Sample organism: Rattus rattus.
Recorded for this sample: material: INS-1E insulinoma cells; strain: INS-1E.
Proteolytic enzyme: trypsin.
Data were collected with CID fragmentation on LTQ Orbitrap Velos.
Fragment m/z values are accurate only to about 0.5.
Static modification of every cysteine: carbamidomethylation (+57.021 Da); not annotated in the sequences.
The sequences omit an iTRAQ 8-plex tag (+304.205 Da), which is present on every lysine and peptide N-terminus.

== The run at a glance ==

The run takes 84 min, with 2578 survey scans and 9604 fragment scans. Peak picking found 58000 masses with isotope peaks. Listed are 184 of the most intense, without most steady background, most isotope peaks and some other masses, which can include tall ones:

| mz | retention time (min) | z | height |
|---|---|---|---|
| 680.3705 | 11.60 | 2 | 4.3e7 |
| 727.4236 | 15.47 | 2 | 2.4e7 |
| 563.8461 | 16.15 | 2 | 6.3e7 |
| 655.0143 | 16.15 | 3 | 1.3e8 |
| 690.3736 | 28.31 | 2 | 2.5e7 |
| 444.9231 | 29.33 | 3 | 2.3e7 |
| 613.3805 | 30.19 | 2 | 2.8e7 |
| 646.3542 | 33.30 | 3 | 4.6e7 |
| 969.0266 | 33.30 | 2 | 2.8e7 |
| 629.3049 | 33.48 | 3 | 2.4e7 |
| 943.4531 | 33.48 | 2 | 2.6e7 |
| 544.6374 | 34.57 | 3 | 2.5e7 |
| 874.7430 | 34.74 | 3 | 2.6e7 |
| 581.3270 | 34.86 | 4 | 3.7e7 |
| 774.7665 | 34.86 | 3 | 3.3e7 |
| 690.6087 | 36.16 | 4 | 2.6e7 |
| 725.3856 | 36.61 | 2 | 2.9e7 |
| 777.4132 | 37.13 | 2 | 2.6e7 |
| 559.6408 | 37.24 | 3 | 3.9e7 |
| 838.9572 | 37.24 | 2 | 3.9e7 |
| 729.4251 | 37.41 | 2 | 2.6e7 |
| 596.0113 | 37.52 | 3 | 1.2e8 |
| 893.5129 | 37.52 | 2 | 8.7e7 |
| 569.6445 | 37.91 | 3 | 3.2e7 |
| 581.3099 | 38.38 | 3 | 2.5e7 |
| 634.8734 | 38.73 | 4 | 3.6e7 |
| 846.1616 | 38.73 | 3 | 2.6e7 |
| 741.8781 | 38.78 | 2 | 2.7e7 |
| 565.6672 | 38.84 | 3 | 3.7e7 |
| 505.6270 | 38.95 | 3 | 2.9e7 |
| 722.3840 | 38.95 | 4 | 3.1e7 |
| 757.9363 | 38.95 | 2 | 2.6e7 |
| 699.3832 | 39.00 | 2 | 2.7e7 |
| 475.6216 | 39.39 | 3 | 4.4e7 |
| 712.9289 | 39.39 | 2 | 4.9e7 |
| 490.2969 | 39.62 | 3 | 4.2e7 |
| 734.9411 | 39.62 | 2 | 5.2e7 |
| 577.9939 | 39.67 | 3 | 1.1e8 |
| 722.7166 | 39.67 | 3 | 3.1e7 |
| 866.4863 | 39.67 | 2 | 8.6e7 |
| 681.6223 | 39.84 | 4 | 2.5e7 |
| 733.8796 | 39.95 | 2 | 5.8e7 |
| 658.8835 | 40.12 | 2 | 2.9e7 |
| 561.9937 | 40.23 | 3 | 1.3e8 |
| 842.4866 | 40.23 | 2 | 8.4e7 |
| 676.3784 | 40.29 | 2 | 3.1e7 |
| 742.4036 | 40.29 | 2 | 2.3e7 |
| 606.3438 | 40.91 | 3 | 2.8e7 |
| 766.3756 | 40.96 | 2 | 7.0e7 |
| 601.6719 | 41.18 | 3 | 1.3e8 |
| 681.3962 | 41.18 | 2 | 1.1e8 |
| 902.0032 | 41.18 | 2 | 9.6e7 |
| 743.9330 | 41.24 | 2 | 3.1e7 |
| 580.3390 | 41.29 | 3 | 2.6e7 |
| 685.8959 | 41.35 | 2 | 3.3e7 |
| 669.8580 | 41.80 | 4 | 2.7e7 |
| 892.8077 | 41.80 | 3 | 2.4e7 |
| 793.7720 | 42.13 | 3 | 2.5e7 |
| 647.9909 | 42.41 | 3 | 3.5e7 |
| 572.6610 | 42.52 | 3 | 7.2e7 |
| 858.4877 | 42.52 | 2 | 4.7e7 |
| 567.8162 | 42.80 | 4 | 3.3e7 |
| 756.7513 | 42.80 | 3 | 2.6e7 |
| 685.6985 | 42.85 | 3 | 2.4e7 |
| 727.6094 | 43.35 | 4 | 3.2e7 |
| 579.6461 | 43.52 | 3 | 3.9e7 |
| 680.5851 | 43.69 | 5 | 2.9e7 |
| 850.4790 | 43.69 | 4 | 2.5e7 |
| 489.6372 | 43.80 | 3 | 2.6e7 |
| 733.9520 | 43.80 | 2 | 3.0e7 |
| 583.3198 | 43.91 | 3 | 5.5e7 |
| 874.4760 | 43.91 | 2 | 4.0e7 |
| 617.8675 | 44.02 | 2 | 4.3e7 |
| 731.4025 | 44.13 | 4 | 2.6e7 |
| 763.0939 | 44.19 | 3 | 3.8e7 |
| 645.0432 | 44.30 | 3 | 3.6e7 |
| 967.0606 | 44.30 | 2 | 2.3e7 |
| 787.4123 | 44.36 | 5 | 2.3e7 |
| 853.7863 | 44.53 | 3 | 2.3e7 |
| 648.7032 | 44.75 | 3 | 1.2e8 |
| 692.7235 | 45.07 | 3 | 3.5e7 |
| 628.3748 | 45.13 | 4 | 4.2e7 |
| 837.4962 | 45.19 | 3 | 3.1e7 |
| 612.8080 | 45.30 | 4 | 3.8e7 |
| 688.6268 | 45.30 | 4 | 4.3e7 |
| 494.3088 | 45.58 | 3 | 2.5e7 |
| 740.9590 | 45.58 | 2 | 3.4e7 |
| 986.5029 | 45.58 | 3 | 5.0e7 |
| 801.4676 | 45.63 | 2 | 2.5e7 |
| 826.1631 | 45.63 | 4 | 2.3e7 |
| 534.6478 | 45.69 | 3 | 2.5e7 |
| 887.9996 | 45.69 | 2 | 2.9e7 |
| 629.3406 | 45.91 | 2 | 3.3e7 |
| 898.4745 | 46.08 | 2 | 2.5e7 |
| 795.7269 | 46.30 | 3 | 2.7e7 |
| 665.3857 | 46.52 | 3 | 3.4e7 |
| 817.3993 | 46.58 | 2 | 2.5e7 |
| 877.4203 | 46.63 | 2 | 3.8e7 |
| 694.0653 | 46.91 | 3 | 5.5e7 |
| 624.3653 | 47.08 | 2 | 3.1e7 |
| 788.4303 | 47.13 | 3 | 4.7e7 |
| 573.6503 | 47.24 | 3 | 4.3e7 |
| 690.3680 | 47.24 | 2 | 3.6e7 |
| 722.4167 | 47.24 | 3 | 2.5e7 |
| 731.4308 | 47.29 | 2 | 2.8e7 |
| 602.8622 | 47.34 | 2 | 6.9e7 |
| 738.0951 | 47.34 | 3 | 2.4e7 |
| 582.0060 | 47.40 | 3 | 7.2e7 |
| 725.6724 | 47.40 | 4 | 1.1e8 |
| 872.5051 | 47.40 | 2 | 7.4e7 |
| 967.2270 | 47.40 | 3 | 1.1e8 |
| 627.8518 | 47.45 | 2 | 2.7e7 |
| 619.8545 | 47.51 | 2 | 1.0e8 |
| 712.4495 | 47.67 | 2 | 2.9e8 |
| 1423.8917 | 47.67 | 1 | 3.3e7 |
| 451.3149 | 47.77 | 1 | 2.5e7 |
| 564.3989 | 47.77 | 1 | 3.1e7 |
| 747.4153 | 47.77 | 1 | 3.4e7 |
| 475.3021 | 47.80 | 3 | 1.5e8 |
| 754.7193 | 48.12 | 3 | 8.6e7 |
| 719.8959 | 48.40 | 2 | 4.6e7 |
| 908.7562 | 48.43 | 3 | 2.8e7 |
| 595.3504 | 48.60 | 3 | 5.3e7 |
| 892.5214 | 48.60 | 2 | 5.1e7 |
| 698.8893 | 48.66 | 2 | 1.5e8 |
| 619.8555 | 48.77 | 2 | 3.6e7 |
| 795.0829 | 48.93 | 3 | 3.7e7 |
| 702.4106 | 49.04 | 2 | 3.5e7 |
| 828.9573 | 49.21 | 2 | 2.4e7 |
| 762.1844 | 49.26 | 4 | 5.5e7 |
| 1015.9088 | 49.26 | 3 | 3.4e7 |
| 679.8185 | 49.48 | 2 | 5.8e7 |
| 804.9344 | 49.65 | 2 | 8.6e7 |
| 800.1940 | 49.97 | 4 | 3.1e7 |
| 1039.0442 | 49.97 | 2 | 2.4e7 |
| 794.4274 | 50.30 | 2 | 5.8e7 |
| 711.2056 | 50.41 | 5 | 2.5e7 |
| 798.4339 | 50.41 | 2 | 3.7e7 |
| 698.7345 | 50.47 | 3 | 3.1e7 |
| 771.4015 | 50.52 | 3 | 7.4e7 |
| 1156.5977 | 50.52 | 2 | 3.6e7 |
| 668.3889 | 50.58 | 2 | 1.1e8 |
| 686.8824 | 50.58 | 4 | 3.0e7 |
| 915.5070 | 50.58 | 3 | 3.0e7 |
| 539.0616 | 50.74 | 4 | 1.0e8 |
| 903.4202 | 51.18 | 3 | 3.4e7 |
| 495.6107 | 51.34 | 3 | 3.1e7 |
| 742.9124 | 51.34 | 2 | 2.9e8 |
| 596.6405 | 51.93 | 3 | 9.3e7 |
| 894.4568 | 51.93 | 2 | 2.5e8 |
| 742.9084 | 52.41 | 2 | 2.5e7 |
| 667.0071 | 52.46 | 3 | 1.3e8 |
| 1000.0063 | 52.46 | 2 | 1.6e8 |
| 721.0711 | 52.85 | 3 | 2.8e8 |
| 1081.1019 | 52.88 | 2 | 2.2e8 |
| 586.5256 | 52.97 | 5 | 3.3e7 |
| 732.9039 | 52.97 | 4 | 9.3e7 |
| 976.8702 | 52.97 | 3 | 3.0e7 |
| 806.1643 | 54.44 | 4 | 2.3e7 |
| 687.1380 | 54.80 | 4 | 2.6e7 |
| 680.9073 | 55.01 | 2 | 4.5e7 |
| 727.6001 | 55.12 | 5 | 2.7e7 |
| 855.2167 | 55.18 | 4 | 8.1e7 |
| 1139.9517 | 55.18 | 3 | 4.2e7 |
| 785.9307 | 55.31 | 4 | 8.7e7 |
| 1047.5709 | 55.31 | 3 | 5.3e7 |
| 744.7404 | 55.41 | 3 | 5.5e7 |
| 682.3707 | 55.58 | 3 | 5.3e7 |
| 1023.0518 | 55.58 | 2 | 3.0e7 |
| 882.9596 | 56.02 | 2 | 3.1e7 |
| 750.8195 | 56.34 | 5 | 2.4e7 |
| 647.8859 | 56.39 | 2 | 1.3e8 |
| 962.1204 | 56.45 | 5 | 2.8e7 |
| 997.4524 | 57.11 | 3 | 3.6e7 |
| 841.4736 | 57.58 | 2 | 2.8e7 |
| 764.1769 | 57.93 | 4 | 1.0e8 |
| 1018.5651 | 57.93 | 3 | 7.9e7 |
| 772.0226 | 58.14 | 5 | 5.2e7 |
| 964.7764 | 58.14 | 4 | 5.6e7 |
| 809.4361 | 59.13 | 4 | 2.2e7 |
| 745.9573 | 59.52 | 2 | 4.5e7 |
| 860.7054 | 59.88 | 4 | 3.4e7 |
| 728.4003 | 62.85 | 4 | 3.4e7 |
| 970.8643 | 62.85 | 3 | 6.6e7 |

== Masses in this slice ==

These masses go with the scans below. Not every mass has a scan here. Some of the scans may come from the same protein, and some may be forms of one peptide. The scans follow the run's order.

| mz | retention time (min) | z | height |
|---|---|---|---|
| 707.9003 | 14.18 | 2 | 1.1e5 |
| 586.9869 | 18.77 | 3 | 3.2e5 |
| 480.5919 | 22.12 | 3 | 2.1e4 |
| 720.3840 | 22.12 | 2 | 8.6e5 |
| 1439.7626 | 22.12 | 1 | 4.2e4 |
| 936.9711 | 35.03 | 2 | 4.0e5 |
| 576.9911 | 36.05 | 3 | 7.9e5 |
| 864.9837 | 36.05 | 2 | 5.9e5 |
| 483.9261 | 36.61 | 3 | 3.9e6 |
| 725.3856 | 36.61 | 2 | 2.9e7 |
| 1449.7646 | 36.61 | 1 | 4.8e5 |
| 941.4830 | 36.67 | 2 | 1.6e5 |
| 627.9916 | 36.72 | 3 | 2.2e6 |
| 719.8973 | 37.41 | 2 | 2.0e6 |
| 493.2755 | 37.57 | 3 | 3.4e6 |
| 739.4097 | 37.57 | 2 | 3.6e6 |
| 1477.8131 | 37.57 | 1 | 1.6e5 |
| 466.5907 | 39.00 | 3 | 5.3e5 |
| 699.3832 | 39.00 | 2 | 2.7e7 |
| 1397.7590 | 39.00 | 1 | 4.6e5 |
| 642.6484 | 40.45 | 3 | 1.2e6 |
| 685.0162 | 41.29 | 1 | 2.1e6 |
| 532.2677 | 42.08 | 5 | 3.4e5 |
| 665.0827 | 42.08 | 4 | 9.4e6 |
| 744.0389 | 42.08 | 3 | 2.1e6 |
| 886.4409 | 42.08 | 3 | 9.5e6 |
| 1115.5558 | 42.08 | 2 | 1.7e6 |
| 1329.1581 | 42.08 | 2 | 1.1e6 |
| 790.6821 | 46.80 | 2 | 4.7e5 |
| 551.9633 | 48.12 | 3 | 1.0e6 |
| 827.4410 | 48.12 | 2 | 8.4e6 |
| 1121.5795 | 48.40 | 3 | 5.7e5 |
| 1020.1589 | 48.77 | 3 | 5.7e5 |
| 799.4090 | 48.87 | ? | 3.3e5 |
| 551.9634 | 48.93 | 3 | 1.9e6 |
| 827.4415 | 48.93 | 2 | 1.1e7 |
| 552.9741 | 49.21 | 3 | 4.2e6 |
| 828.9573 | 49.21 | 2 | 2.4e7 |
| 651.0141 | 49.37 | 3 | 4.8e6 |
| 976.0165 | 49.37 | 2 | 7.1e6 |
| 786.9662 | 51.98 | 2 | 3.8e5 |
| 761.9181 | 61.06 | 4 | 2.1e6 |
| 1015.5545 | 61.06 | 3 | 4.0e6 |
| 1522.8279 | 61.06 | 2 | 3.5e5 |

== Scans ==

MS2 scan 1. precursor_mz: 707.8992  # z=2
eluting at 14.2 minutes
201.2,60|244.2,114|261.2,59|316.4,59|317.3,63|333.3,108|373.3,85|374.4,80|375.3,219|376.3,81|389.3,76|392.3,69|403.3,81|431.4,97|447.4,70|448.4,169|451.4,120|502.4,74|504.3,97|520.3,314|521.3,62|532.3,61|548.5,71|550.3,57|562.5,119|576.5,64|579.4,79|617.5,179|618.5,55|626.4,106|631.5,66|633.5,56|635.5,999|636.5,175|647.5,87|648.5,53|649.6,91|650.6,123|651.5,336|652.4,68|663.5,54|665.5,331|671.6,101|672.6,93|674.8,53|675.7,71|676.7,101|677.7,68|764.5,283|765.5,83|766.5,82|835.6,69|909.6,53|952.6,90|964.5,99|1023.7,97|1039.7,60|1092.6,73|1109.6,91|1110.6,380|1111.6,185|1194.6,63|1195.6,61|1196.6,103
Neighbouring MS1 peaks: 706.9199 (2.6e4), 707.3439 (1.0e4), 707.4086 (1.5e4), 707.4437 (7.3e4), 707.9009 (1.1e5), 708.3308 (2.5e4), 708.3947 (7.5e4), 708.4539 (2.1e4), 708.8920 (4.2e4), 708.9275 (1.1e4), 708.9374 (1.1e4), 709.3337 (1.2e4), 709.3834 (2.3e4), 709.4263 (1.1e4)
Matched peaks:
ion	m/z
y1	451.4
y3	651.5
y4	766.5
y6	952.6
y7	1023.7
b1	392.3
b3	550.3
b4	649.6
b5	764.5
b6	835.6
b7	964.5
y2-H2O	562.5
y3-H2O	633.5
b3-H2O	532.3
b4-H2O	631.5
y3 13C	652.4
b5 13C	765.5
What it could be:
1) SASVDAEK, secure, 99%
Protein: Cullin-4B (Cul4b, A6JMK5, Rattus norvegicus)

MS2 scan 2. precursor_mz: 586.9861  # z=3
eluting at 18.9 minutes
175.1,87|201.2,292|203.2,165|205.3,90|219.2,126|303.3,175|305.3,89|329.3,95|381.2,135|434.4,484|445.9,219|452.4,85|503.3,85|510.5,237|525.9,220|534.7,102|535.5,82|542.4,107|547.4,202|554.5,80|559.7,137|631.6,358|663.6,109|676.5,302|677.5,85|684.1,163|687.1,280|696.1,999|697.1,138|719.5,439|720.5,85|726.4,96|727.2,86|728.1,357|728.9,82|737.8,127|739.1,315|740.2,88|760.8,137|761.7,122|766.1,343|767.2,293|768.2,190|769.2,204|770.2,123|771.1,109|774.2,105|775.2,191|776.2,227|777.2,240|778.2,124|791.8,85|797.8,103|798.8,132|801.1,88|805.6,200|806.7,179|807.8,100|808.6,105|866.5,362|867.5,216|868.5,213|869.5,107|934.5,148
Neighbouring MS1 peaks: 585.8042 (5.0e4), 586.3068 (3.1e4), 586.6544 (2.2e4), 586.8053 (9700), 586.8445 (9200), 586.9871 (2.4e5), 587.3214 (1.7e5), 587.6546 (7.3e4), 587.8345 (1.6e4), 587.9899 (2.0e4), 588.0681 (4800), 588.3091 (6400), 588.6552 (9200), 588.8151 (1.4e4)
Matched peaks: none made
What it could be: no reliable match

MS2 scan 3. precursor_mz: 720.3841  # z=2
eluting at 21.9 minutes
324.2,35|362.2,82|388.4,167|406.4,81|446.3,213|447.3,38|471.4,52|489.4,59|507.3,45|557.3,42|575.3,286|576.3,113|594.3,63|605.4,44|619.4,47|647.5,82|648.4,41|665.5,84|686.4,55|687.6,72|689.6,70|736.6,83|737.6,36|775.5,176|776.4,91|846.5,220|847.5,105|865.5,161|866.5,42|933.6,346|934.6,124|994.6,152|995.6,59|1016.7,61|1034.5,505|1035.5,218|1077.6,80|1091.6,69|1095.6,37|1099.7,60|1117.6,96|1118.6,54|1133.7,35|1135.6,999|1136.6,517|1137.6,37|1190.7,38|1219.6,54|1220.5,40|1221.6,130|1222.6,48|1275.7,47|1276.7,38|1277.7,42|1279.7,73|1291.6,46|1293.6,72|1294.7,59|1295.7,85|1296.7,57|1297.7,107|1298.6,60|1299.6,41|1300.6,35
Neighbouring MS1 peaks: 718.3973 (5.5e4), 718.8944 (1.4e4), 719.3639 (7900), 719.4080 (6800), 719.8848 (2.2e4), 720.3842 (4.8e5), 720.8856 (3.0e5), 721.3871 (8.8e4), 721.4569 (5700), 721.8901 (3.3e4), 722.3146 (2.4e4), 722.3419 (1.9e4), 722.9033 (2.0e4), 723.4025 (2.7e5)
Matched peaks:
ion	m/z
y4	446.3
y5	575.3
y7	775.5
y7^2	388.4
y8	846.5
y9	933.6
y10	1034.5
b1	406.4
b2	507.3
b3	594.3
b4	665.5
b5	736.6
b6	865.5
b7	994.6
b8	1095.6
y5-H2O	557.3
y6-H2O	686.4
b2-H2O	489.4
b4-H2O	647.5
b8-H2O	1077.6
b9-H2O	1190.7
y4 13C	447.3
b5 13C	737.6
y7 13C	776.4
b6 13C	866.5
y9 13C	934.6
b7 13C	995.6
y10 13C	1035.5
What it could be:
1) TTSAAEETIGR, secure, 99%
Protein: A-kinase anchoring protein 9 (Akap9, A0A0G2K548, Rattus norvegicus)

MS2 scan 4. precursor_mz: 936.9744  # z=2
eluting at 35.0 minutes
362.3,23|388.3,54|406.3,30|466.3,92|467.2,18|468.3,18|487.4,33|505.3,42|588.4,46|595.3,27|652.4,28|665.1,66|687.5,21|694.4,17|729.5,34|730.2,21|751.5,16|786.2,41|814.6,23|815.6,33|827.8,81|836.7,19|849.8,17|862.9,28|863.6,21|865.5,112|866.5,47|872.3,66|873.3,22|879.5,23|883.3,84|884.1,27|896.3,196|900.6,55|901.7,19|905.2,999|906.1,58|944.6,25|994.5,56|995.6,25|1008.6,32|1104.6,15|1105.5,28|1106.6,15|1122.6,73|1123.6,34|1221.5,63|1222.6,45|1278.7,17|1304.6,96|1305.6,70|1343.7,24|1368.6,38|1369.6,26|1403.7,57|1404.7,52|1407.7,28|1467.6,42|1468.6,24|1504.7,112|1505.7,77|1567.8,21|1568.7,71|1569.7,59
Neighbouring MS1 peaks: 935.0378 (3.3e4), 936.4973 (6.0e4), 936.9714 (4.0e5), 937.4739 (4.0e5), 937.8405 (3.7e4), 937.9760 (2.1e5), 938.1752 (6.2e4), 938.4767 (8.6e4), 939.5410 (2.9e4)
Matched peaks:
ion	m/z
y4	466.3
y5	595.3
y6	694.4
y8	865.5
y9	994.5
y10	1122.6
y11	1221.5
y12	1368.6
y13	1467.6
b1	406.3
b2	505.3
b3	652.4
b4	751.5
b5	879.5
b6	1008.6
b9	1278.7
b10	1407.7
y10-H2O	1104.6
y10-NH3	1105.5
b2-H2O	487.4
y4 13C	467.2
y8 13C	866.5
y9 13C	995.6
y10-NH3 13C	1106.6
y10 13C	1123.6
y11 13C	1222.6
y12 13C	1369.6
y13 13C	1468.6
What it could be:
1) TVM[Oxidation]VQEGNVEGAYR, secure, 99%
Protein: Mitochondrial ribosomal protein S21 (Predicted), isoform CRA_a (Mrps21, F7FNX8, Rattus norvegicus)

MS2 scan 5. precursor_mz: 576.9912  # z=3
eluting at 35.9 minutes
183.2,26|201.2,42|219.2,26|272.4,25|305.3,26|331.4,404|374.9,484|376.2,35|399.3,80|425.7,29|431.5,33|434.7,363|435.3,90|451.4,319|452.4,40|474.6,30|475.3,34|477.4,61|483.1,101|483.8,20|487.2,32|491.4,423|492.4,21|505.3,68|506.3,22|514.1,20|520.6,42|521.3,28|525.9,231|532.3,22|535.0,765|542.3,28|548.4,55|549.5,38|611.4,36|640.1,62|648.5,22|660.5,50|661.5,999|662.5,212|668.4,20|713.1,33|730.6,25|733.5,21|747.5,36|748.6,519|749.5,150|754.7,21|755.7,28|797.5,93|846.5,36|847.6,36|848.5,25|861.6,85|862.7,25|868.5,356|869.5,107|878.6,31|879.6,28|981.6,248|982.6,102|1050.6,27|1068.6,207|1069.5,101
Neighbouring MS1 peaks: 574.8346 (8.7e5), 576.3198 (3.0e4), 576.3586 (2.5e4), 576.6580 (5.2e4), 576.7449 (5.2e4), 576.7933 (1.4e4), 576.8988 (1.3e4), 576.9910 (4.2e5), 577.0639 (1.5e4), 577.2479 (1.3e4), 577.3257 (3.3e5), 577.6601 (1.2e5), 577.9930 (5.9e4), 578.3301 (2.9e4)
Matched peaks:
ion	m/z
y1	451.4
y3	661.5
y3^2	331.4
y4	748.6
y4^2	374.9
y5	861.6
y5^2	431.5
y9^2	648.5
b3	668.4
b4	797.5
b4^2	399.3
b5	868.5
b5^2	434.7
b6	981.6
b6^2	491.4
b7	1068.6
b7^2	535.0
y4-H2O	730.6
b7-H2O	1050.6
b7-H2O^2	525.9
y1 13C	452.4
y3 13C	662.5
y4 13C	749.5
y5 13C	862.7
b5 13C	869.5
b6 13C	982.6
b7 13C	1069.5
What it could be:
1) ESM[Oxidation]EAISPLK, secure, 99%
Protein: Actin-like protein 6A (Actl6a, Q4KM87, Rattus norvegicus)

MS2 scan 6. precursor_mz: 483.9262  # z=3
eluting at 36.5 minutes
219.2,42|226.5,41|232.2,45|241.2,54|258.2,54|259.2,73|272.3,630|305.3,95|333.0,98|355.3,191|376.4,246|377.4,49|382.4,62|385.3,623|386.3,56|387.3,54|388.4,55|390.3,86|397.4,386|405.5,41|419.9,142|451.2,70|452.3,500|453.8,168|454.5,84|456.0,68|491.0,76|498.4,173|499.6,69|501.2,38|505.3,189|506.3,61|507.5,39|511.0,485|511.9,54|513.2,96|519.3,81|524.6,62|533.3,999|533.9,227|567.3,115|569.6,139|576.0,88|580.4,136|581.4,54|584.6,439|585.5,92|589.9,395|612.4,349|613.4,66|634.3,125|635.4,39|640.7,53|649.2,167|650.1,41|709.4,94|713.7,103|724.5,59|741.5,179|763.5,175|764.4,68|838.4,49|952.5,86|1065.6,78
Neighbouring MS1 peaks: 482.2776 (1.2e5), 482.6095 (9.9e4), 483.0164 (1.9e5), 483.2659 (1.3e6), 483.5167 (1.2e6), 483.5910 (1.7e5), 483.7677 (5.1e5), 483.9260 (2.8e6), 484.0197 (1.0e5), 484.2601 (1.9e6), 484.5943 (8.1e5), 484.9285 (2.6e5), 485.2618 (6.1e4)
Matched peaks:
ion	m/z
y2	272.3
y3	385.3
y4	498.4
y5	612.4
y6	741.5
b1	452.3
b2	580.4
b3	709.4
b3^2	355.3
b4	838.4
b4^2	419.9
b5	952.5
b6	1065.6
b6^2	533.3
b7^2	589.9
y6-NH3	724.5
y8-H2O^2	491.0
y3 13C	386.3
b2 13C	581.4
y5 13C	613.4
What it could be:
1) M[Oxidation]QEENLIPR, secure, 99%
Protein: Leucine-rich PPR motif-containing protein, mitochondrial (Lrpprc, Q5SGE0, Rattus norvegicus)

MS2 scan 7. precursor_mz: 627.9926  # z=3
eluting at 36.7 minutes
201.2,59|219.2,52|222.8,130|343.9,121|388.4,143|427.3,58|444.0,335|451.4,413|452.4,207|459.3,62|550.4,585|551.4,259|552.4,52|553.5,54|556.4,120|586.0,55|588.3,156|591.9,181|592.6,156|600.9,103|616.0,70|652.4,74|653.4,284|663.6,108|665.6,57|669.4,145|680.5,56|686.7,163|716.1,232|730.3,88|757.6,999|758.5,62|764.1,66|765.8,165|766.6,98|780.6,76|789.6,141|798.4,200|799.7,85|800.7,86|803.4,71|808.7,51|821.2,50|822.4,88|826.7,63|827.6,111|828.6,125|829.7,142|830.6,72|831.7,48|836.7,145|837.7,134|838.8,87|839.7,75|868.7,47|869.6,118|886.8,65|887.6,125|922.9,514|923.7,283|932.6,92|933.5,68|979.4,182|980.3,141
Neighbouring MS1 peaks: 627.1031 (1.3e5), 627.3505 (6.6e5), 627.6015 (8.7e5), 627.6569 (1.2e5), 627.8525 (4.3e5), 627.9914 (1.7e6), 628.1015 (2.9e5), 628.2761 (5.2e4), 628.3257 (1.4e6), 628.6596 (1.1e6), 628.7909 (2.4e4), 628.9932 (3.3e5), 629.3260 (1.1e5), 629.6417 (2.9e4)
Matched peaks:
ion	m/z
y3^2	222.8
y5	686.7
y5^2	343.9
y7	886.8
y7^2	444.0
y10^2	616.0
y11^2	680.5
y12^2	716.1
b3	652.4
y3-NH3	427.3
y4-NH3	556.4
y5-NH3	669.4
What it could be:
1) M[Oxidation]AESQEAELERLR, probable, 95%
Protein: A-kinase anchoring protein 9 (Akap9, A0A0G2K548, Rattus norvegicus)

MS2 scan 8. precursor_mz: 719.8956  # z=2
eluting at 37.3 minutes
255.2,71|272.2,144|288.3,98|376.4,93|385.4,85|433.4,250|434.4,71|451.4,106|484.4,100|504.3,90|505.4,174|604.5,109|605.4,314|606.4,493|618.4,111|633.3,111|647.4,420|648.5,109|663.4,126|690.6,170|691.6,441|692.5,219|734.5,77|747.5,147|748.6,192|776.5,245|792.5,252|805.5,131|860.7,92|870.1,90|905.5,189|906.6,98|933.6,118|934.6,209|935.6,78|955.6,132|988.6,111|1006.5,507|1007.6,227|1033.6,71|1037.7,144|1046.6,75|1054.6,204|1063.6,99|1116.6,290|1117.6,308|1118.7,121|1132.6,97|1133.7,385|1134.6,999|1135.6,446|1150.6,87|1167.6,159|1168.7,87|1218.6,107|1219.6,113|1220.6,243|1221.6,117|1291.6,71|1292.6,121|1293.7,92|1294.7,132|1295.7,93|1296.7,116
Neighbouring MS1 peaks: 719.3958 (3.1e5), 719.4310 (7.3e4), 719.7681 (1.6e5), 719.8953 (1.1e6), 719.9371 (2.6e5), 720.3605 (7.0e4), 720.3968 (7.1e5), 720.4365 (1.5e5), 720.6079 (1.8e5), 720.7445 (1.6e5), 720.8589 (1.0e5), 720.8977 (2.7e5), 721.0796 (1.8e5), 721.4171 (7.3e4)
Matched peaks:
ion	m/z
y2	272.2
y3	385.4
y4	484.4
y5	647.4
y6	776.5
y7	905.5
y8	1006.5
b1	433.4
b3	663.4
b4	792.5
b5	955.6
b6	1054.6
b7	1167.6
y2-NH3	255.2
b7-NH3	1150.6
b1 13C	434.4
y5 13C	648.5
y7 13C	906.6
y8 13C	1007.6
b7 13C	1168.7
What it could be:
1) QTEEYVLPR, secure, 99%
Protein: Glutamine-dependent NAD(+) synthetase (Nadsyn1, Q812E8, Rattus norvegicus)

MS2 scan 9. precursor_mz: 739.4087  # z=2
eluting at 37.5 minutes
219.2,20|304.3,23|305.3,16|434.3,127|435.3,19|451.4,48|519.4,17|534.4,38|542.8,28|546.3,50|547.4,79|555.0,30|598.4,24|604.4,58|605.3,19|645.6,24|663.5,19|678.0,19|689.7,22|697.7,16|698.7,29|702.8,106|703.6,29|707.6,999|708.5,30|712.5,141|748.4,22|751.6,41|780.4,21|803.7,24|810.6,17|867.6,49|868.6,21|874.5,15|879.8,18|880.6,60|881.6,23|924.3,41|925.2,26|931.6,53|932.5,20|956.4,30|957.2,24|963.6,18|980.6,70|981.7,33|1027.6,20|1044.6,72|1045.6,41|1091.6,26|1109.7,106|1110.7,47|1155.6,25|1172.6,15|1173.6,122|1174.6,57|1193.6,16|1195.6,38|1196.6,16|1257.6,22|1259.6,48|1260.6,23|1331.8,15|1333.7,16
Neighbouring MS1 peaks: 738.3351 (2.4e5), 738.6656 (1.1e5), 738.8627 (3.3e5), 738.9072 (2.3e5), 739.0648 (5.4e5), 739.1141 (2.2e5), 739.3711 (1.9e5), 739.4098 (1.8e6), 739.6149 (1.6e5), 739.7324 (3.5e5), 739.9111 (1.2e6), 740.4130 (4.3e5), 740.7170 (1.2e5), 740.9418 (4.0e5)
Matched peaks:
ion	m/z
y1	451.4
y2	598.4
y5	931.6
y6	1044.6
b1	434.3
b2	547.4
b3	604.4
b4	751.6
b5	880.6
a2	519.4
b1 13C	435.3
b3 13C	605.3
b5 13C	881.6
y5 13C	932.5
y6 13C	1045.6
What it could be:
1) ELGFEM[Oxidation]K, probable, 90%
Protein: Similar to 2610033H07Rik protein (Predicted), isoform CRA_b (Nop14, A6IK19, Rattus norvegicus)

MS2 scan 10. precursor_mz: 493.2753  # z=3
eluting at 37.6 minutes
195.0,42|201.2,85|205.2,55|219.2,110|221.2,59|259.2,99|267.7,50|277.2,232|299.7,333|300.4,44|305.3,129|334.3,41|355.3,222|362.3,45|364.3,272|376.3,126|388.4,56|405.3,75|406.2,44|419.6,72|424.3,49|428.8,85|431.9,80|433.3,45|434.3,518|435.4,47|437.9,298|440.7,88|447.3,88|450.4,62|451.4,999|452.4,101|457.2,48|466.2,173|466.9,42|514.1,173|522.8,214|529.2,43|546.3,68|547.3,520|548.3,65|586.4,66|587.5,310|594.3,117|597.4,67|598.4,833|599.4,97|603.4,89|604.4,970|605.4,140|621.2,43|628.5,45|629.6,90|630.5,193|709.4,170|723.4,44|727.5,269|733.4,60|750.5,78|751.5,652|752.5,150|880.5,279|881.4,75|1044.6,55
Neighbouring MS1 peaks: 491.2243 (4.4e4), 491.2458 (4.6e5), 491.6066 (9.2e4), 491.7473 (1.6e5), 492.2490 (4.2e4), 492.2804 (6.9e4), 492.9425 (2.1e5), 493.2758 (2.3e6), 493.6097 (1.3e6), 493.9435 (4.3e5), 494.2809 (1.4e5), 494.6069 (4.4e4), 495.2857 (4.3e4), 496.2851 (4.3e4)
Same neutral mass as scan 9, in a different charge state and at about the same time. Recurring here: scan 9's b1, b2, b3, b4, b5, y1, y2 and y6.
Matched peaks:
ion	m/z
y1	451.4
y2	598.4
y2^2	299.7
y3	727.5
y3^2	364.3
y4^2	437.9
y5^2	466.2
y6	1044.6
y6^2	522.8
b1	434.3
b2	547.3
b3	604.4
b4	751.5
b4^2	376.3
b5	880.5
b5^2	440.7
y1-H2O	433.3
y3-H2O	709.4
y4-H2O^2	428.8
b3-H2O	586.4
b5-H2O^2	431.9
y6-H2O^2 or b6^2	514.1
b1 13C	435.4
y1 13C	452.4
b2 13C	548.3
y2 13C	599.4
b3 13C	605.4
b4 13C	752.5
b5 13C	881.4
What it could be:
1) ELGFEM[Oxidation]K, secure, 99%
Protein: Similar to 2610033H07Rik protein (Predicted), isoform CRA_b (Nop14, A6IK19, Rattus norvegicus)

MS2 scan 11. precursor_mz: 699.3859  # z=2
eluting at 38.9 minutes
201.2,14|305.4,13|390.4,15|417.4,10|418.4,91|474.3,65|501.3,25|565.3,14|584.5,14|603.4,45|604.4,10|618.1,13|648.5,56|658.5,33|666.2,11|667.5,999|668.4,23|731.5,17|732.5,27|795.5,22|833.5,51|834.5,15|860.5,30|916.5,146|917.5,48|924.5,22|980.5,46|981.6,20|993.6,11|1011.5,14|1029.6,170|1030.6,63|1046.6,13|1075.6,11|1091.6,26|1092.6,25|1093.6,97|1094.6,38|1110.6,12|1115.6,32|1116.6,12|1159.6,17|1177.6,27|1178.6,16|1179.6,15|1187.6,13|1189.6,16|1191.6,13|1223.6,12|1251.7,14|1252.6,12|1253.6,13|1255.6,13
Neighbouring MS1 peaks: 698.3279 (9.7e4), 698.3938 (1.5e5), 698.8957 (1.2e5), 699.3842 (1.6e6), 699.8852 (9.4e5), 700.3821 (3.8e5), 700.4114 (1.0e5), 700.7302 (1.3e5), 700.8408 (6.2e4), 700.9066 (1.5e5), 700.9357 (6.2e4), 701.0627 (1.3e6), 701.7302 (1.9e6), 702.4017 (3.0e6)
Matched peaks:
ion	m/z
y4	474.3
y5	603.4
y6	732.5
y7	833.5
y8	980.5
b1	418.4
b4	795.5
b5	924.5
b6	1011.5
b3-H2O	648.5
b7-NH3	1093.6
y5 13C	604.4
y7 13C	834.5
y8 13C	981.6
b7-NH3 13C	1094.6
What it could be:
1) LM[Oxidation]TEESVIR, secure, 99%
Protein: Ethylmalonyl-CoA decarboxylase (Echdc1, Q6AYG5, Rattus norvegicus)

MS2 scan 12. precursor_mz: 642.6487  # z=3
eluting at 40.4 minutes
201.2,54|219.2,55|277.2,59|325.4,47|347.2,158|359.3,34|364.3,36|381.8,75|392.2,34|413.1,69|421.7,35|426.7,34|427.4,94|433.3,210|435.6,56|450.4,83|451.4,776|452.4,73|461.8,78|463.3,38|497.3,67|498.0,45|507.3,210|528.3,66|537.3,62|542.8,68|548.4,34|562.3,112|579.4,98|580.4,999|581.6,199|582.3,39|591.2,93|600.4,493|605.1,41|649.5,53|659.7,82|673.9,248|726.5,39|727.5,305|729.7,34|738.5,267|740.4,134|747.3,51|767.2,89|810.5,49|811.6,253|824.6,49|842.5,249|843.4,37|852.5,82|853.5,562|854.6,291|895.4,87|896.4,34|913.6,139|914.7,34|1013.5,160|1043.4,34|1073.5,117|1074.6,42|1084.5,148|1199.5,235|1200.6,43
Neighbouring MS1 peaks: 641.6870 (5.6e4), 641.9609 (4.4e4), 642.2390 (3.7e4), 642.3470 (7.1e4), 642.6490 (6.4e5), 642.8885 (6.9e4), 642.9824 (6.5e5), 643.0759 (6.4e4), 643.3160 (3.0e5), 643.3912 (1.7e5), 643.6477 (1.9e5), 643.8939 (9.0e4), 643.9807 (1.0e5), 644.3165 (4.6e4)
Matched peaks:
ion	m/z
y1	451.4
y3	727.5
y3^2	364.3
y4	842.5
y4^2	421.7
y5	913.6
y6	1073.5
y6^2	537.3
y9^2	747.3
b1	433.3
b3	740.4
b4	853.5
b4^2	427.4
b5	1013.5
b5^2	507.3
b6	1084.5
b6^2	542.8
b7	1199.5
b7^2	600.4
y6-H2O^2	528.3
b2-H2O or y2-H2O	562.3
y2 or b2	580.4
y8^2 or b8^2	673.9
b9^2 or y9-H2O^2	738.5
y1 13C	452.4
y4 13C	843.4
b4 13C	854.6
y5 13C	914.7
y6 13C	1074.6
b7 13C	1200.6
What it could be:
1) QM[Oxidation]CICADFEK, secure, 99%
Protein: Aspartate--tRNA ligase, cytoplasmic (Dars1, P15178, Rattus norvegicus)

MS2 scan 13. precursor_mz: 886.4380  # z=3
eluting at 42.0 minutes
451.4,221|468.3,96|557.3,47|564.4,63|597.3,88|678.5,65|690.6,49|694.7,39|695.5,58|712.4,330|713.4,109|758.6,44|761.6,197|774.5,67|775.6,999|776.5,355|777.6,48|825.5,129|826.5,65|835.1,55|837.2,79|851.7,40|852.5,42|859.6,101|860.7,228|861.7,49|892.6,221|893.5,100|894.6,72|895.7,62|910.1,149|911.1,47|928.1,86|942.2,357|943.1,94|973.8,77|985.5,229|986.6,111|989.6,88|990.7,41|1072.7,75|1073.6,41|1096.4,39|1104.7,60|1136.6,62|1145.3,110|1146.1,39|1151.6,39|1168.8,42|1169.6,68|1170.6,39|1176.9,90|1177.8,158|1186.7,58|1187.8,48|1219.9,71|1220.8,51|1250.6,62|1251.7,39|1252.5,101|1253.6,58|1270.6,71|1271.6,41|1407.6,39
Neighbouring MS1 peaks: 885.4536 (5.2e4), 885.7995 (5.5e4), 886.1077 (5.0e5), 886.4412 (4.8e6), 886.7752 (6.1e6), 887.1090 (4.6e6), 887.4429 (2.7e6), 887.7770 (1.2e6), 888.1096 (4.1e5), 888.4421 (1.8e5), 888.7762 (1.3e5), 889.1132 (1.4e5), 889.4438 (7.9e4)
Matched peaks:
ion	m/z
y1	451.4
y2	564.4
y3	678.5
y4	775.6
y6	989.6
y7	1136.6
y8	1250.6
b1	468.3
b2	597.3
b3	712.4
b4	825.5
b5	985.5
b7	1169.6
b8	1270.6
b9	1407.6
b10^2	761.6
b11^2	835.1
b12^2	892.6
b13^2	942.2
y4-NH3	758.6
b7-H2O	1151.6
b8-H2O	1252.5
b3 13C	713.4
y4 13C	776.5
b4 13C	826.5
b5 13C	986.6
b7 13C	1170.6
y8 13C	1251.7
b8-H2O 13C	1253.6
b8 13C	1271.6
What it could be:
1) YEDICPSTHNM[Oxidation]DVPNIK, secure, 99%
Protein: Eukaryotic translation initiation factor 5A-1 (Eif5a, Q3T1J1, Rattus norvegicus)

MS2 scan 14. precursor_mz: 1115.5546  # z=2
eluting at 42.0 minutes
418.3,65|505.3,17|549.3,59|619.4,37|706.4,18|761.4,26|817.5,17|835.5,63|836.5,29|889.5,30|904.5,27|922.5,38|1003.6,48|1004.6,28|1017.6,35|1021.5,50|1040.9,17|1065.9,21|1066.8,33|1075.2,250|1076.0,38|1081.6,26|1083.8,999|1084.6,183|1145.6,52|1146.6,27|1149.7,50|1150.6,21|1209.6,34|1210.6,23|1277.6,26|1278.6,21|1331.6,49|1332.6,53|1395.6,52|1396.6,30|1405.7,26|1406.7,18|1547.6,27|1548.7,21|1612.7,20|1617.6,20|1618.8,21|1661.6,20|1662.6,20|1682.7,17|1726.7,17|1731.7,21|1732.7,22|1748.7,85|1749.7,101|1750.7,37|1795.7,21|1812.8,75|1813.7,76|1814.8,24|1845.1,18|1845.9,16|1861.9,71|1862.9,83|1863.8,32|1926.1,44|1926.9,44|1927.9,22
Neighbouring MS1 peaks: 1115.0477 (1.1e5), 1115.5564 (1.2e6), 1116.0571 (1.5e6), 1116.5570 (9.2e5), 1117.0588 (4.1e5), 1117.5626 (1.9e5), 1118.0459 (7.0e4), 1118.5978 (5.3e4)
Matched peaks:
ion	m/z
y4	549.3
y8	1081.6
y9	1209.6
y11	1395.6
y15	1812.8
b1	418.3
b2	505.3
b3	619.4
b4	706.4
b5	835.5
b6	922.5
b7	1021.5
b8	1149.7
b9	1277.6
b10	1405.7
y15-NH3	1795.7
b5-H2O	817.5
b6-H2O	904.5
b7-H2O	1003.6
b5 13C	836.5
b8 13C	1150.6
y9 13C	1210.6
b9 13C	1278.6
y11 13C	1396.6
b10 13C	1406.7
y15 13C	1813.7
What it could be:
1) LSNSESVQQQM[Oxidation]EFLNR, secure, 99%
Protein: Hamartin (Tsc1, Q9Z136, Rattus norvegicus)

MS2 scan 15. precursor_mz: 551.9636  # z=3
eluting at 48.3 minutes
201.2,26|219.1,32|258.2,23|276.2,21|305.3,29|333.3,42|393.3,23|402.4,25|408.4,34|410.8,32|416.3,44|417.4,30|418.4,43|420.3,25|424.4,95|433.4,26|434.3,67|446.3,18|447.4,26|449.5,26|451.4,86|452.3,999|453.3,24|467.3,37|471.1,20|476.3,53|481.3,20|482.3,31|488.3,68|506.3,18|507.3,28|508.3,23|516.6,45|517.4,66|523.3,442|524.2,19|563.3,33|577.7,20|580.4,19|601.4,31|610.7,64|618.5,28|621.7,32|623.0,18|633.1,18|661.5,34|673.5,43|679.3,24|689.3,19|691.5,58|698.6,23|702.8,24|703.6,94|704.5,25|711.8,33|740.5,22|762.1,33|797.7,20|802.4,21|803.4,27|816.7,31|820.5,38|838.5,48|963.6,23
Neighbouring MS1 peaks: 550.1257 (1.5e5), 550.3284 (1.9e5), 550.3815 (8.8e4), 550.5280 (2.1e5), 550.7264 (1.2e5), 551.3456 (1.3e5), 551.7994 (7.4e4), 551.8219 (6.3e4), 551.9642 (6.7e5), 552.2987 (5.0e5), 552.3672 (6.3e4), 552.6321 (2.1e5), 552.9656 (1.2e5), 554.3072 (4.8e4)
Matched peaks:
ion	m/z
y2	276.2
y3	333.3
y4	434.3
y5	563.3
y6	691.5
y7	838.5
b1	418.4
b2	517.4
b4	703.6
b5	816.7
b6	963.6
y2-H2O	258.2
y4-H2O	416.3
b4 13C	704.5
What it could be:
1) LVGEIM[Oxidation]QETGTR, secure, 99%
Protein: Vigilin (Hdlbp, Q9Z1A6, Rattus norvegicus)

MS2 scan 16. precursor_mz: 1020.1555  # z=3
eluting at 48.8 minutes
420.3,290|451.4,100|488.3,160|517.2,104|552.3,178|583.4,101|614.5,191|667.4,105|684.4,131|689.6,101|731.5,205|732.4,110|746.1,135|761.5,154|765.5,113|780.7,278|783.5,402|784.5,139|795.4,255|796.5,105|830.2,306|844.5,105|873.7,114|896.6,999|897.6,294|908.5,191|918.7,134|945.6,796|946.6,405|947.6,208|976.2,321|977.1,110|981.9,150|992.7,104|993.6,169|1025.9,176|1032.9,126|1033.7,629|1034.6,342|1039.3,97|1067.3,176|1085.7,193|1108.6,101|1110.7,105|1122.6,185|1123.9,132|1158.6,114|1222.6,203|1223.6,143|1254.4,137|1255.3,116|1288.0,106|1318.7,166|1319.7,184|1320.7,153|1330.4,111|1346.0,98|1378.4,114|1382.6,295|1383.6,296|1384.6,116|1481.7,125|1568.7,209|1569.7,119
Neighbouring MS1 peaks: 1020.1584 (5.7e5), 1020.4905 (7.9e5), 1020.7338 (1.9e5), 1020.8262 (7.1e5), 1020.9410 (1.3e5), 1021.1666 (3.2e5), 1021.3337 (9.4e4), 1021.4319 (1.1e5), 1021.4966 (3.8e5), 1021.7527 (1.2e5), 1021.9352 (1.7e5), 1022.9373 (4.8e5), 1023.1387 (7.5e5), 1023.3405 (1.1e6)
Matched peaks:
ion	m/z
y3	451.4
y4	552.3
y5	667.4
y6	795.4
y7	908.5
y9	1108.6
y10	1222.6
y11	1382.6
y12	1481.7
y13	1568.7
b1	420.3
b2	583.4
b3	684.4
b4	783.5
b5	896.6
b6	1033.7
b9^2	689.6
b10^2	746.1
b14^2	976.2
b15^2	1025.9
b19^2	1254.4
b21^2	1378.4
b4-H2O	765.5
b11-H2O^2	780.7
b12-H2O^2	830.2
b16-H2O^2	1067.3
b17-H2O^2	1123.9
b4 13C	784.5
y6 13C	796.5
b5 13C	897.6
b6 13C	1034.6
y10 13C	1223.6
y11 13C	1383.6
y13 13C	1569.7
What it could be:
1) DYTVLHPSCLSVCNVTIQDTM[Oxidation]ER, secure, 99%
Protein: Wings apart-like protein homolog (Wapl, D4ADT3, Rattus norvegicus)

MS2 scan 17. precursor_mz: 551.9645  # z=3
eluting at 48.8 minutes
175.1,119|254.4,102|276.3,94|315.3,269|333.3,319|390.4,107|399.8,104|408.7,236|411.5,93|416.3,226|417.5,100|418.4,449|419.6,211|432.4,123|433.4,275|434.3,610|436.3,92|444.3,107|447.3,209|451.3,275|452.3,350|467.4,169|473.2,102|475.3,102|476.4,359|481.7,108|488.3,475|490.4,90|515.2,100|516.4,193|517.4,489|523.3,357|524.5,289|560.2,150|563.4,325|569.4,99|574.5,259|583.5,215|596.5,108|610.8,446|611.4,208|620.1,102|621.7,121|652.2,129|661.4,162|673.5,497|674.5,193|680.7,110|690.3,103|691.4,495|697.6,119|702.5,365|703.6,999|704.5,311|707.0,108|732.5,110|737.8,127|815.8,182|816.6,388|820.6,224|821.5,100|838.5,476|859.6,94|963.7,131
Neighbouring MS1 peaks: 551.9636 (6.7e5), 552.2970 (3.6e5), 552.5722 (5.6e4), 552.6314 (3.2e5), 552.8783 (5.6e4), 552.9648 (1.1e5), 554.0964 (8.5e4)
The same precursor as scan 15 and at about the same time. The peaks in common include that scan's b5, b6, y2, y3, y4, y5, y6 and y7.
Matched peaks:
ion	m/z
y1	175.1
y2	276.3
y3	333.3
y4	434.3
y5	563.4
y6	691.4
y7	838.5
y8^2	476.4
y10^2	569.4
b1	418.4
b2	517.4
b3	574.5
b4	703.6
b5	816.6
b6	963.7
b8^2	610.8
b9^2	661.4
b10^2	690.3
y3-H2O	315.3
y4-H2O	416.3
a1	390.4
b4 13C	704.5
What it could be:
1) LVGEIM[Oxidation]QETGTR, secure, 99%
Protein: Vigilin (Hdlbp, Q9Z1A6, Rattus norvegicus)

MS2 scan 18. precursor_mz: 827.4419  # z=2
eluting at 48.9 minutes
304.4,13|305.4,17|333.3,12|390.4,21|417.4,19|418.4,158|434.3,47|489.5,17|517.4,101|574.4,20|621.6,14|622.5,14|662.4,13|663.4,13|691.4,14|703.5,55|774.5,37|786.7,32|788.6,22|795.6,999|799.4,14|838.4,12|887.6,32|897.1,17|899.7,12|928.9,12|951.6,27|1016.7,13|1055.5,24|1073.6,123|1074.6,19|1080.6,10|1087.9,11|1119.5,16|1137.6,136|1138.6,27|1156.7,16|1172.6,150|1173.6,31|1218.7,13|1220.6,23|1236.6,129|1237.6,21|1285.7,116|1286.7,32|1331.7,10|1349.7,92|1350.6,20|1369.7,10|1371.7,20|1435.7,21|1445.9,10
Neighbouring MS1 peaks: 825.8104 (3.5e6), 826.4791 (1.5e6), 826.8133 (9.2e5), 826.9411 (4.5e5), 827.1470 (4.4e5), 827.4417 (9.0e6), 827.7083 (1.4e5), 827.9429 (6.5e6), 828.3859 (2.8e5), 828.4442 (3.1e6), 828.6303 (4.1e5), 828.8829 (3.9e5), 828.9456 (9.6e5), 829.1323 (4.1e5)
The same neutral mass as scan 15, at another charge. Recurring here: scan 15's b1, b2, b4 and y4.
Matched peaks:
ion	m/z
y4	434.3
y8	951.6
y10	1137.6
y11	1236.6
b1	418.4
b2	517.4
b4	703.5
b8	1220.6
b7-H2O	1073.6
a1	390.4
a5	788.6
y10 13C	1138.6
y11 13C	1237.6
What it could be:
1) LVGEIM[Oxidation]QETGTR, secure, 99%
Protein: Vigilin (Hdlbp, Q9Z1A6, Rattus norvegicus)

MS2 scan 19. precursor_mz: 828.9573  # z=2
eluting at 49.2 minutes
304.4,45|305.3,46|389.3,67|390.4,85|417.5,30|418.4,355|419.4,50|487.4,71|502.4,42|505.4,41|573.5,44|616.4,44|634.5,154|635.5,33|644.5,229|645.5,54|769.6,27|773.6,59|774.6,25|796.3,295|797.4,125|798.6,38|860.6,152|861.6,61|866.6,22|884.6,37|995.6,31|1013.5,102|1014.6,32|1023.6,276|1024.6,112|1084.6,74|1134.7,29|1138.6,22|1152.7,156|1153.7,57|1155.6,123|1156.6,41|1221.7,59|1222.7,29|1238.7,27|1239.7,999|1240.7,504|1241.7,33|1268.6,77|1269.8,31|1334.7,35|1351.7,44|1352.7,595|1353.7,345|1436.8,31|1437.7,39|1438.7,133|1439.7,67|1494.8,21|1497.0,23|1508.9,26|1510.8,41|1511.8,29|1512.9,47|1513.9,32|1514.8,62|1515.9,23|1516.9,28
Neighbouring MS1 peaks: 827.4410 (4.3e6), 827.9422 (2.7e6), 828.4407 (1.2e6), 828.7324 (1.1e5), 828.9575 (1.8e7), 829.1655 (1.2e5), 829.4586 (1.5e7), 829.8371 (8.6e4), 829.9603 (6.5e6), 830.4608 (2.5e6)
Matched peaks:
ion	m/z
y3	389.3
y4	502.4
y5	573.5
y6	644.5
y7	773.6
y8	860.6
y9	1023.6
y10	1152.7
y11	1239.7
b1	418.4
b2	505.4
b3	634.5
b5	884.6
b6	1013.5
b7	1084.6
b8	1155.6
b9	1268.6
y10-H2O	1134.7
y11-H2O	1221.7
b2-H2O	487.4
b3-H2O	616.4
b5-H2O	866.6
b6-H2O	995.6
b10-H2O	1351.7
a1	390.4
a4	769.6
b1 13C	419.4
b3 13C	635.5
y6 13C	645.5
y7 13C	774.6
y8 13C	861.6
b6 13C	1014.6
y9 13C	1024.6
y10 13C	1153.7
b8 13C	1156.6
y11 13C	1240.7
b9 13C	1269.8
What it could be:
1) ISEYSEAAITIR, secure, 99%
Protein: Probable ATP-dependent RNA helicase DDX46 (Ddx46, Q62780, Rattus norvegicus)

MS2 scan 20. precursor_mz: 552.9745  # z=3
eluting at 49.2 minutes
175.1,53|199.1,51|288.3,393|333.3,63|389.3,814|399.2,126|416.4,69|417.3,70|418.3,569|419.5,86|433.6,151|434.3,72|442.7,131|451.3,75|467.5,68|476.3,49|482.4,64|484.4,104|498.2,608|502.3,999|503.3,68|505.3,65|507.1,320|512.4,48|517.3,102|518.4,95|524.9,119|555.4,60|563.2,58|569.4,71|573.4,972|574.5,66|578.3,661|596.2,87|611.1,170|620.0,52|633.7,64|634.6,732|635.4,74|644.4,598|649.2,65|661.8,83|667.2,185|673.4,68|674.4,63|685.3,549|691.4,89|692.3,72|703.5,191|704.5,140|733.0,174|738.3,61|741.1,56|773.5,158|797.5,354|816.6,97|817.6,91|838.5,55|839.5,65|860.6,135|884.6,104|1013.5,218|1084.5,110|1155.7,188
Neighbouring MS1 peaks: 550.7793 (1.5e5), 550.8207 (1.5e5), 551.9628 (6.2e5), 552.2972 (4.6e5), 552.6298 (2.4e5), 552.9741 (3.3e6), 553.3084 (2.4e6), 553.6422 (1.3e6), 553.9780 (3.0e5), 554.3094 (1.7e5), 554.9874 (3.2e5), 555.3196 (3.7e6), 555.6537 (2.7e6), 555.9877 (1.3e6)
The same neutral mass as scan 19, in a different charge state and at about the same time. Recurring here: scan 19's b7, b8, y3, y4, y5, y6, y7 and y8.
Matched peaks:
ion	m/z
y1	175.1
y2	288.3
y3	389.3
y4	502.3
y5	573.4
y6	644.4
y7	773.5
y8	860.6
y9^2	512.4
b1	418.3
b2	505.3
b4	797.5
b4^2	399.2
b5	884.6
b6	1013.5
b6^2	507.1
b7	1084.5
b8	1155.7
b8^2	578.3
b10^2	685.3
y4-H2O	484.4
y5-H2O	555.4
b8-H2O^2	569.4
b11-H2O^2	733.0
b9^2 or b3	634.6
b1 13C	419.5
y5 13C	574.5
What it could be:
1) ISEYSEAAITIR, secure, 99%
Protein: Probable ATP-dependent RNA helicase DDX46 (Ddx46, Q62780, Rattus norvegicus)

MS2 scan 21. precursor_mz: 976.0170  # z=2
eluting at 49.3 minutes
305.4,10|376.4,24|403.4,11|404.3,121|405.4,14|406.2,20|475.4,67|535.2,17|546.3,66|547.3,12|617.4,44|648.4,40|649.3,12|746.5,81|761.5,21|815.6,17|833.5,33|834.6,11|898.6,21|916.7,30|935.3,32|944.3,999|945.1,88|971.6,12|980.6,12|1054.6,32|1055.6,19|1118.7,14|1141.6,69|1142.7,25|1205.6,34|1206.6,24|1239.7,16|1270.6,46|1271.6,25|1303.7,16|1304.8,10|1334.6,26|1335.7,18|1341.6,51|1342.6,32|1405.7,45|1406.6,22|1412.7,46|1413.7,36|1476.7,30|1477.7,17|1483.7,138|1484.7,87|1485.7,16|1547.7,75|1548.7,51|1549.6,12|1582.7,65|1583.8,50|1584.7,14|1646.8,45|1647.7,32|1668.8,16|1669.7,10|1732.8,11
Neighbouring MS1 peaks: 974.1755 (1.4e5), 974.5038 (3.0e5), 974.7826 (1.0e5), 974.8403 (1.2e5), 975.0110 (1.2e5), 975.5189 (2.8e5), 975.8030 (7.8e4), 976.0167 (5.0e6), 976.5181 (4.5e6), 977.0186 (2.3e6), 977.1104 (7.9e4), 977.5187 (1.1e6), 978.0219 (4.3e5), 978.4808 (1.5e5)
Matched peaks:
ion	m/z
y3	406.2
y4	535.2
y5	648.4
y6	761.5
y10	1205.6
y11	1334.6
y12	1405.7
y13	1476.7
y14	1547.7
b1	404.3
b2	475.4
b3	546.3
b4	617.4
b5	746.5
b6	833.5
b7	980.6
b10	1303.7
a1	376.4
b1 13C	405.4
b3 13C	547.3
y5 13C	649.3
b6 13C	834.6
y10 13C	1206.6
b10 13C	1304.8
y11 13C	1335.7
y12 13C	1406.6
y13 13C	1477.7
y14 13C	1548.7
What it could be:
1) VAAAESM[Oxidation]PLLLECAR, secure, 99%
Protein: Importin 5 (Ipo5, A0ABK0LAL4, Rattus norvegicus)

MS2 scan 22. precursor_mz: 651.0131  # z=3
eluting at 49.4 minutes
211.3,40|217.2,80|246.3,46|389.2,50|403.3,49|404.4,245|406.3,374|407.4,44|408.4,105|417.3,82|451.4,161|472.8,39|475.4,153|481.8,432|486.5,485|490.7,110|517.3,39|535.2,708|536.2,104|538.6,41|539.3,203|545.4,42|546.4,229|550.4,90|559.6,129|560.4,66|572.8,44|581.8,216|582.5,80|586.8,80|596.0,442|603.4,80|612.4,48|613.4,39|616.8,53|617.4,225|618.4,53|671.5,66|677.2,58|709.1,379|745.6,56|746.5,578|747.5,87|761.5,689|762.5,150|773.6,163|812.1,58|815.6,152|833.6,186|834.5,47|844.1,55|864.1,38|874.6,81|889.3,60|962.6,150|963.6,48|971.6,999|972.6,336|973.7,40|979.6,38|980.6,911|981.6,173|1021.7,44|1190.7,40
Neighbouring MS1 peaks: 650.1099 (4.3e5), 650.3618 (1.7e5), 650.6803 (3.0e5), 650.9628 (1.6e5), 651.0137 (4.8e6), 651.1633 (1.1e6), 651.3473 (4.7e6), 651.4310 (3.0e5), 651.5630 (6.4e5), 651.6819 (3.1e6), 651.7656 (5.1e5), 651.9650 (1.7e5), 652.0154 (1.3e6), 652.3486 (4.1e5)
Same neutral mass as scan 21, in a different charge state and at about the same time. The peaks in common include scan 21's b3, b4, b5, b6, b7, y3, y4 and y6.
Matched peaks:
ion	m/z
y2	246.3
y3	406.3
y4	535.2
y6	761.5
y7	874.6
y8	971.6
y8^2	486.5
y10^2	603.4
b1	404.4
b2	475.4
b3	546.4
b4	617.4
b5	746.5
b6	833.6
b7	980.6
b7^2	490.7
b8^2	539.3
b9	1190.7
b9^2	596.0
b11^2	709.1
b12^2	773.6
b14^2	889.3
y3-NH3	389.2
y4-H2O	517.3
b7-H2O	962.6
b7-H2O^2	481.8
y3 13C	407.4
y4 13C	536.2
b4 13C	618.4
b5 13C	747.5
y6 13C	762.5
b6 13C	834.5
b7-H2O 13C	963.6
y8 13C	972.6
b7 13C	981.6
What it could be:
1) VAAAESM[Oxidation]PLLLECAR, secure, 99%
Protein: Importin 5 (Ipo5, A0ABK0LAL4, Rattus norvegicus)

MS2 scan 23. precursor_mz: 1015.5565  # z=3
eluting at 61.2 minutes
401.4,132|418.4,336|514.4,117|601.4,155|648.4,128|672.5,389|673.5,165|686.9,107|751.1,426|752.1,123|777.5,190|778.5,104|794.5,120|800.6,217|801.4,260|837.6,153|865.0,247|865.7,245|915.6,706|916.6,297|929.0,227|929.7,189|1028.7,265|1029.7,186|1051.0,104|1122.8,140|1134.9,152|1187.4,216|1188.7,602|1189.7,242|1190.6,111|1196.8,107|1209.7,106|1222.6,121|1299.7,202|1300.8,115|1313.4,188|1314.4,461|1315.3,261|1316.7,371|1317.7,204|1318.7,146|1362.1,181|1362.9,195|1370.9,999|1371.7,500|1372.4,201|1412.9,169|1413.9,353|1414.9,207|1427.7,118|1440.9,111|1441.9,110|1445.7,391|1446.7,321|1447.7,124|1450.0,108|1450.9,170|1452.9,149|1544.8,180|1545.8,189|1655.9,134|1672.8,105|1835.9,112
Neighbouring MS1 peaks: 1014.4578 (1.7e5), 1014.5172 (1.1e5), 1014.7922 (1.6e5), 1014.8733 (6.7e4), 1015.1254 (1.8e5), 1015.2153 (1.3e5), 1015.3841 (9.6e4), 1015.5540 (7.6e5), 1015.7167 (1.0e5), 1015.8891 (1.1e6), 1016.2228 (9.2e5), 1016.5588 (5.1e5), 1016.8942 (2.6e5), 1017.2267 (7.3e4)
Matched peaks:
ion	m/z
y4	514.4
y5	601.4
y6	672.5
y7	801.4
y8	915.6
y9	1028.7
y10	1188.7
y11	1316.7
y12	1445.7
y13	1544.8
y14	1672.8
y15	1835.9
y16^2	1134.9
y19^2	1314.4
b1	418.4
b3	648.4
b4	777.5
b5	1209.7
b6^2	686.9
b7^2	751.1
b8^2	800.6
b9^2	865.0
b10^2	929.0
b13^2	1122.8
b14^2	1187.4
b15^2	1222.6
y11-NH3	1299.7
y14-NH3	1655.9
y3 or y7^2	401.4
y6 13C	673.5
b4 13C	778.5
y8 13C	916.6
y9 13C	1029.7
y10 13C	1189.7
y11-NH3 13C	1300.8
y11 13C	1317.7
y12 13C	1446.7
y13 13C	1545.8
What it could be:
1) LTEEKYQVEQCINEASIIIR, secure, 99%
Protein: Spermatid perinuclear RNA-binding protein (Strbp, Q9JKU6, Rattus norvegicus)

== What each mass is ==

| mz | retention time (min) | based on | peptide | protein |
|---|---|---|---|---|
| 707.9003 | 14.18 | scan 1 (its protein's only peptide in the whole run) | SASVDAEK | Cul4b (rests on one peptide) |
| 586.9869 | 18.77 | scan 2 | unassigned | - |
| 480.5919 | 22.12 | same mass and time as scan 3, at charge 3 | TTSAAEETIGR | Akap9 |
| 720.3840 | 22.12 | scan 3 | TTSAAEETIGR | Akap9 |
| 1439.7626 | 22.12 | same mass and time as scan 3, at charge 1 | TTSAAEETIGR | Akap9 |
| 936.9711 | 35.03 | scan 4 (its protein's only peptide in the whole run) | TVM[Oxidation]VQEGNVEGAYR | Mrps21 (rests on one peptide) |
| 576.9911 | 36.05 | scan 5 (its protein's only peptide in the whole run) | ESM[Oxidation]EAISPLK | Actl6a (rests on one peptide) |
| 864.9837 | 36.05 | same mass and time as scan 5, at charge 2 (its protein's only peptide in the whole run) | ESM[Oxidation]EAISPLK | Actl6a (rests on one peptide) |
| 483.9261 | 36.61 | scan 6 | M[Oxidation]QEENLIPR | Lrpprc |
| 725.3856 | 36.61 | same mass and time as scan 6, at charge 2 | M[Oxidation]QEENLIPR | Lrpprc |
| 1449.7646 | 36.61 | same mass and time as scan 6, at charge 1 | M[Oxidation]QEENLIPR | Lrpprc |
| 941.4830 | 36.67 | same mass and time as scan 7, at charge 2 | M[Oxidation]AESQEAELERLR | Akap9 |
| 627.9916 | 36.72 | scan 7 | M[Oxidation]AESQEAELERLR | Akap9 |
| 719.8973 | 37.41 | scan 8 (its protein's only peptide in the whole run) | QTEEYVLPR | Nadsyn1 (rests on one peptide) |
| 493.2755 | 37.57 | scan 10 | ELGFEM[Oxidation]K | Nop14 |
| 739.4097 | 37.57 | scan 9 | ELGFEM[Oxidation]K | Nop14 |
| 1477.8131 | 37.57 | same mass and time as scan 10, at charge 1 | ELGFEM[Oxidation]K | Nop14 |
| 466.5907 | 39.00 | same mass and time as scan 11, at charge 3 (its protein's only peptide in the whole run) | LM[Oxidation]TEESVIR | Echdc1 (rests on one peptide) |
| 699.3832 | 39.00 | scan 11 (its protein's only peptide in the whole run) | LM[Oxidation]TEESVIR | Echdc1 (rests on one peptide) |
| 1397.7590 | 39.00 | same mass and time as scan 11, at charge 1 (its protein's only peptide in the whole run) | LM[Oxidation]TEESVIR | Echdc1 (rests on one peptide) |
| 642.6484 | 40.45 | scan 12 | QM[Oxidation]CICADFEK | Dars1 |
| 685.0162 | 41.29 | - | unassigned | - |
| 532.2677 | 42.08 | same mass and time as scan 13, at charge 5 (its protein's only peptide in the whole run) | YEDICPSTHNM[Oxidation]DVPNIK | Eif5a (rests on one peptide) |
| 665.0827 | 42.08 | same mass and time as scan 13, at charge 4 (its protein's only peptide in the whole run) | YEDICPSTHNM[Oxidation]DVPNIK | Eif5a (rests on one peptide) |
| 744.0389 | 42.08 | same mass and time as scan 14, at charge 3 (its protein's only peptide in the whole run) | LSNSESVQQQM[Oxidation]EFLNR | Tsc1 (rests on one peptide) |
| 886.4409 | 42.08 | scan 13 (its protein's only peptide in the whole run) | YEDICPSTHNM[Oxidation]DVPNIK | Eif5a (rests on one peptide) |
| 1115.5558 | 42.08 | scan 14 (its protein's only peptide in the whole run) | LSNSESVQQQM[Oxidation]EFLNR | Tsc1 (rests on one peptide) |
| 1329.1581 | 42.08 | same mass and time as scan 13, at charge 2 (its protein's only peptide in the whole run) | YEDICPSTHNM[Oxidation]DVPNIK | Eif5a (rests on one peptide) |
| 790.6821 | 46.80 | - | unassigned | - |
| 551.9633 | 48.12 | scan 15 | LVGEIM[Oxidation]QETGTR | Hdlbp |
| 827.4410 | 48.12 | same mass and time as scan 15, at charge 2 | LVGEIM[Oxidation]QETGTR | Hdlbp |
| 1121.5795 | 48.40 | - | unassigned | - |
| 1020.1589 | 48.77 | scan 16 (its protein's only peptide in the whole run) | DYTVLHPSCLSVCNVTIQDTM[Oxidation]ER | Wapl (rests on one peptide) |
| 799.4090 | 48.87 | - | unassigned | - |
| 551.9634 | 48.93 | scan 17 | LVGEIM[Oxidation]QETGTR | Hdlbp |
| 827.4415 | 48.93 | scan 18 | LVGEIM[Oxidation]QETGTR | Hdlbp |
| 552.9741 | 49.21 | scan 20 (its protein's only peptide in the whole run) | ISEYSEAAITIR | Ddx46 (rests on one peptide) |
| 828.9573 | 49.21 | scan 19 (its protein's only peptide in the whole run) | ISEYSEAAITIR | Ddx46 (rests on one peptide) |
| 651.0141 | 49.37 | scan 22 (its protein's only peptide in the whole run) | VAAAESM[Oxidation]PLLLECAR | Ipo5 (rests on one peptide) |
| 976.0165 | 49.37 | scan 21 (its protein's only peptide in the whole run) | VAAAESM[Oxidation]PLLLECAR | Ipo5 (rests on one peptide) |
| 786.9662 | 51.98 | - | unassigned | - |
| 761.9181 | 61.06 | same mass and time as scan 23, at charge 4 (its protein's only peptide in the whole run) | LTEEKYQVEQCINEASIIIR | Strbp (rests on one peptide) |
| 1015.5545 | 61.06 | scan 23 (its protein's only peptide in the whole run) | LTEEKYQVEQCINEASIIIR | Strbp (rests on one peptide) |
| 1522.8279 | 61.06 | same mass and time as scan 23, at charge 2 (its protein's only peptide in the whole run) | LTEEKYQVEQCINEASIIIR | Strbp (rests on one peptide) |

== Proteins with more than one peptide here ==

- Scans 3 and 7: 2 peptides of A-kinase anchoring protein 9 (Akap9, A0A0G2K548, Rattus norvegicus). These scans cover residues 594-606 and 1694-1704 of its 3847 residues.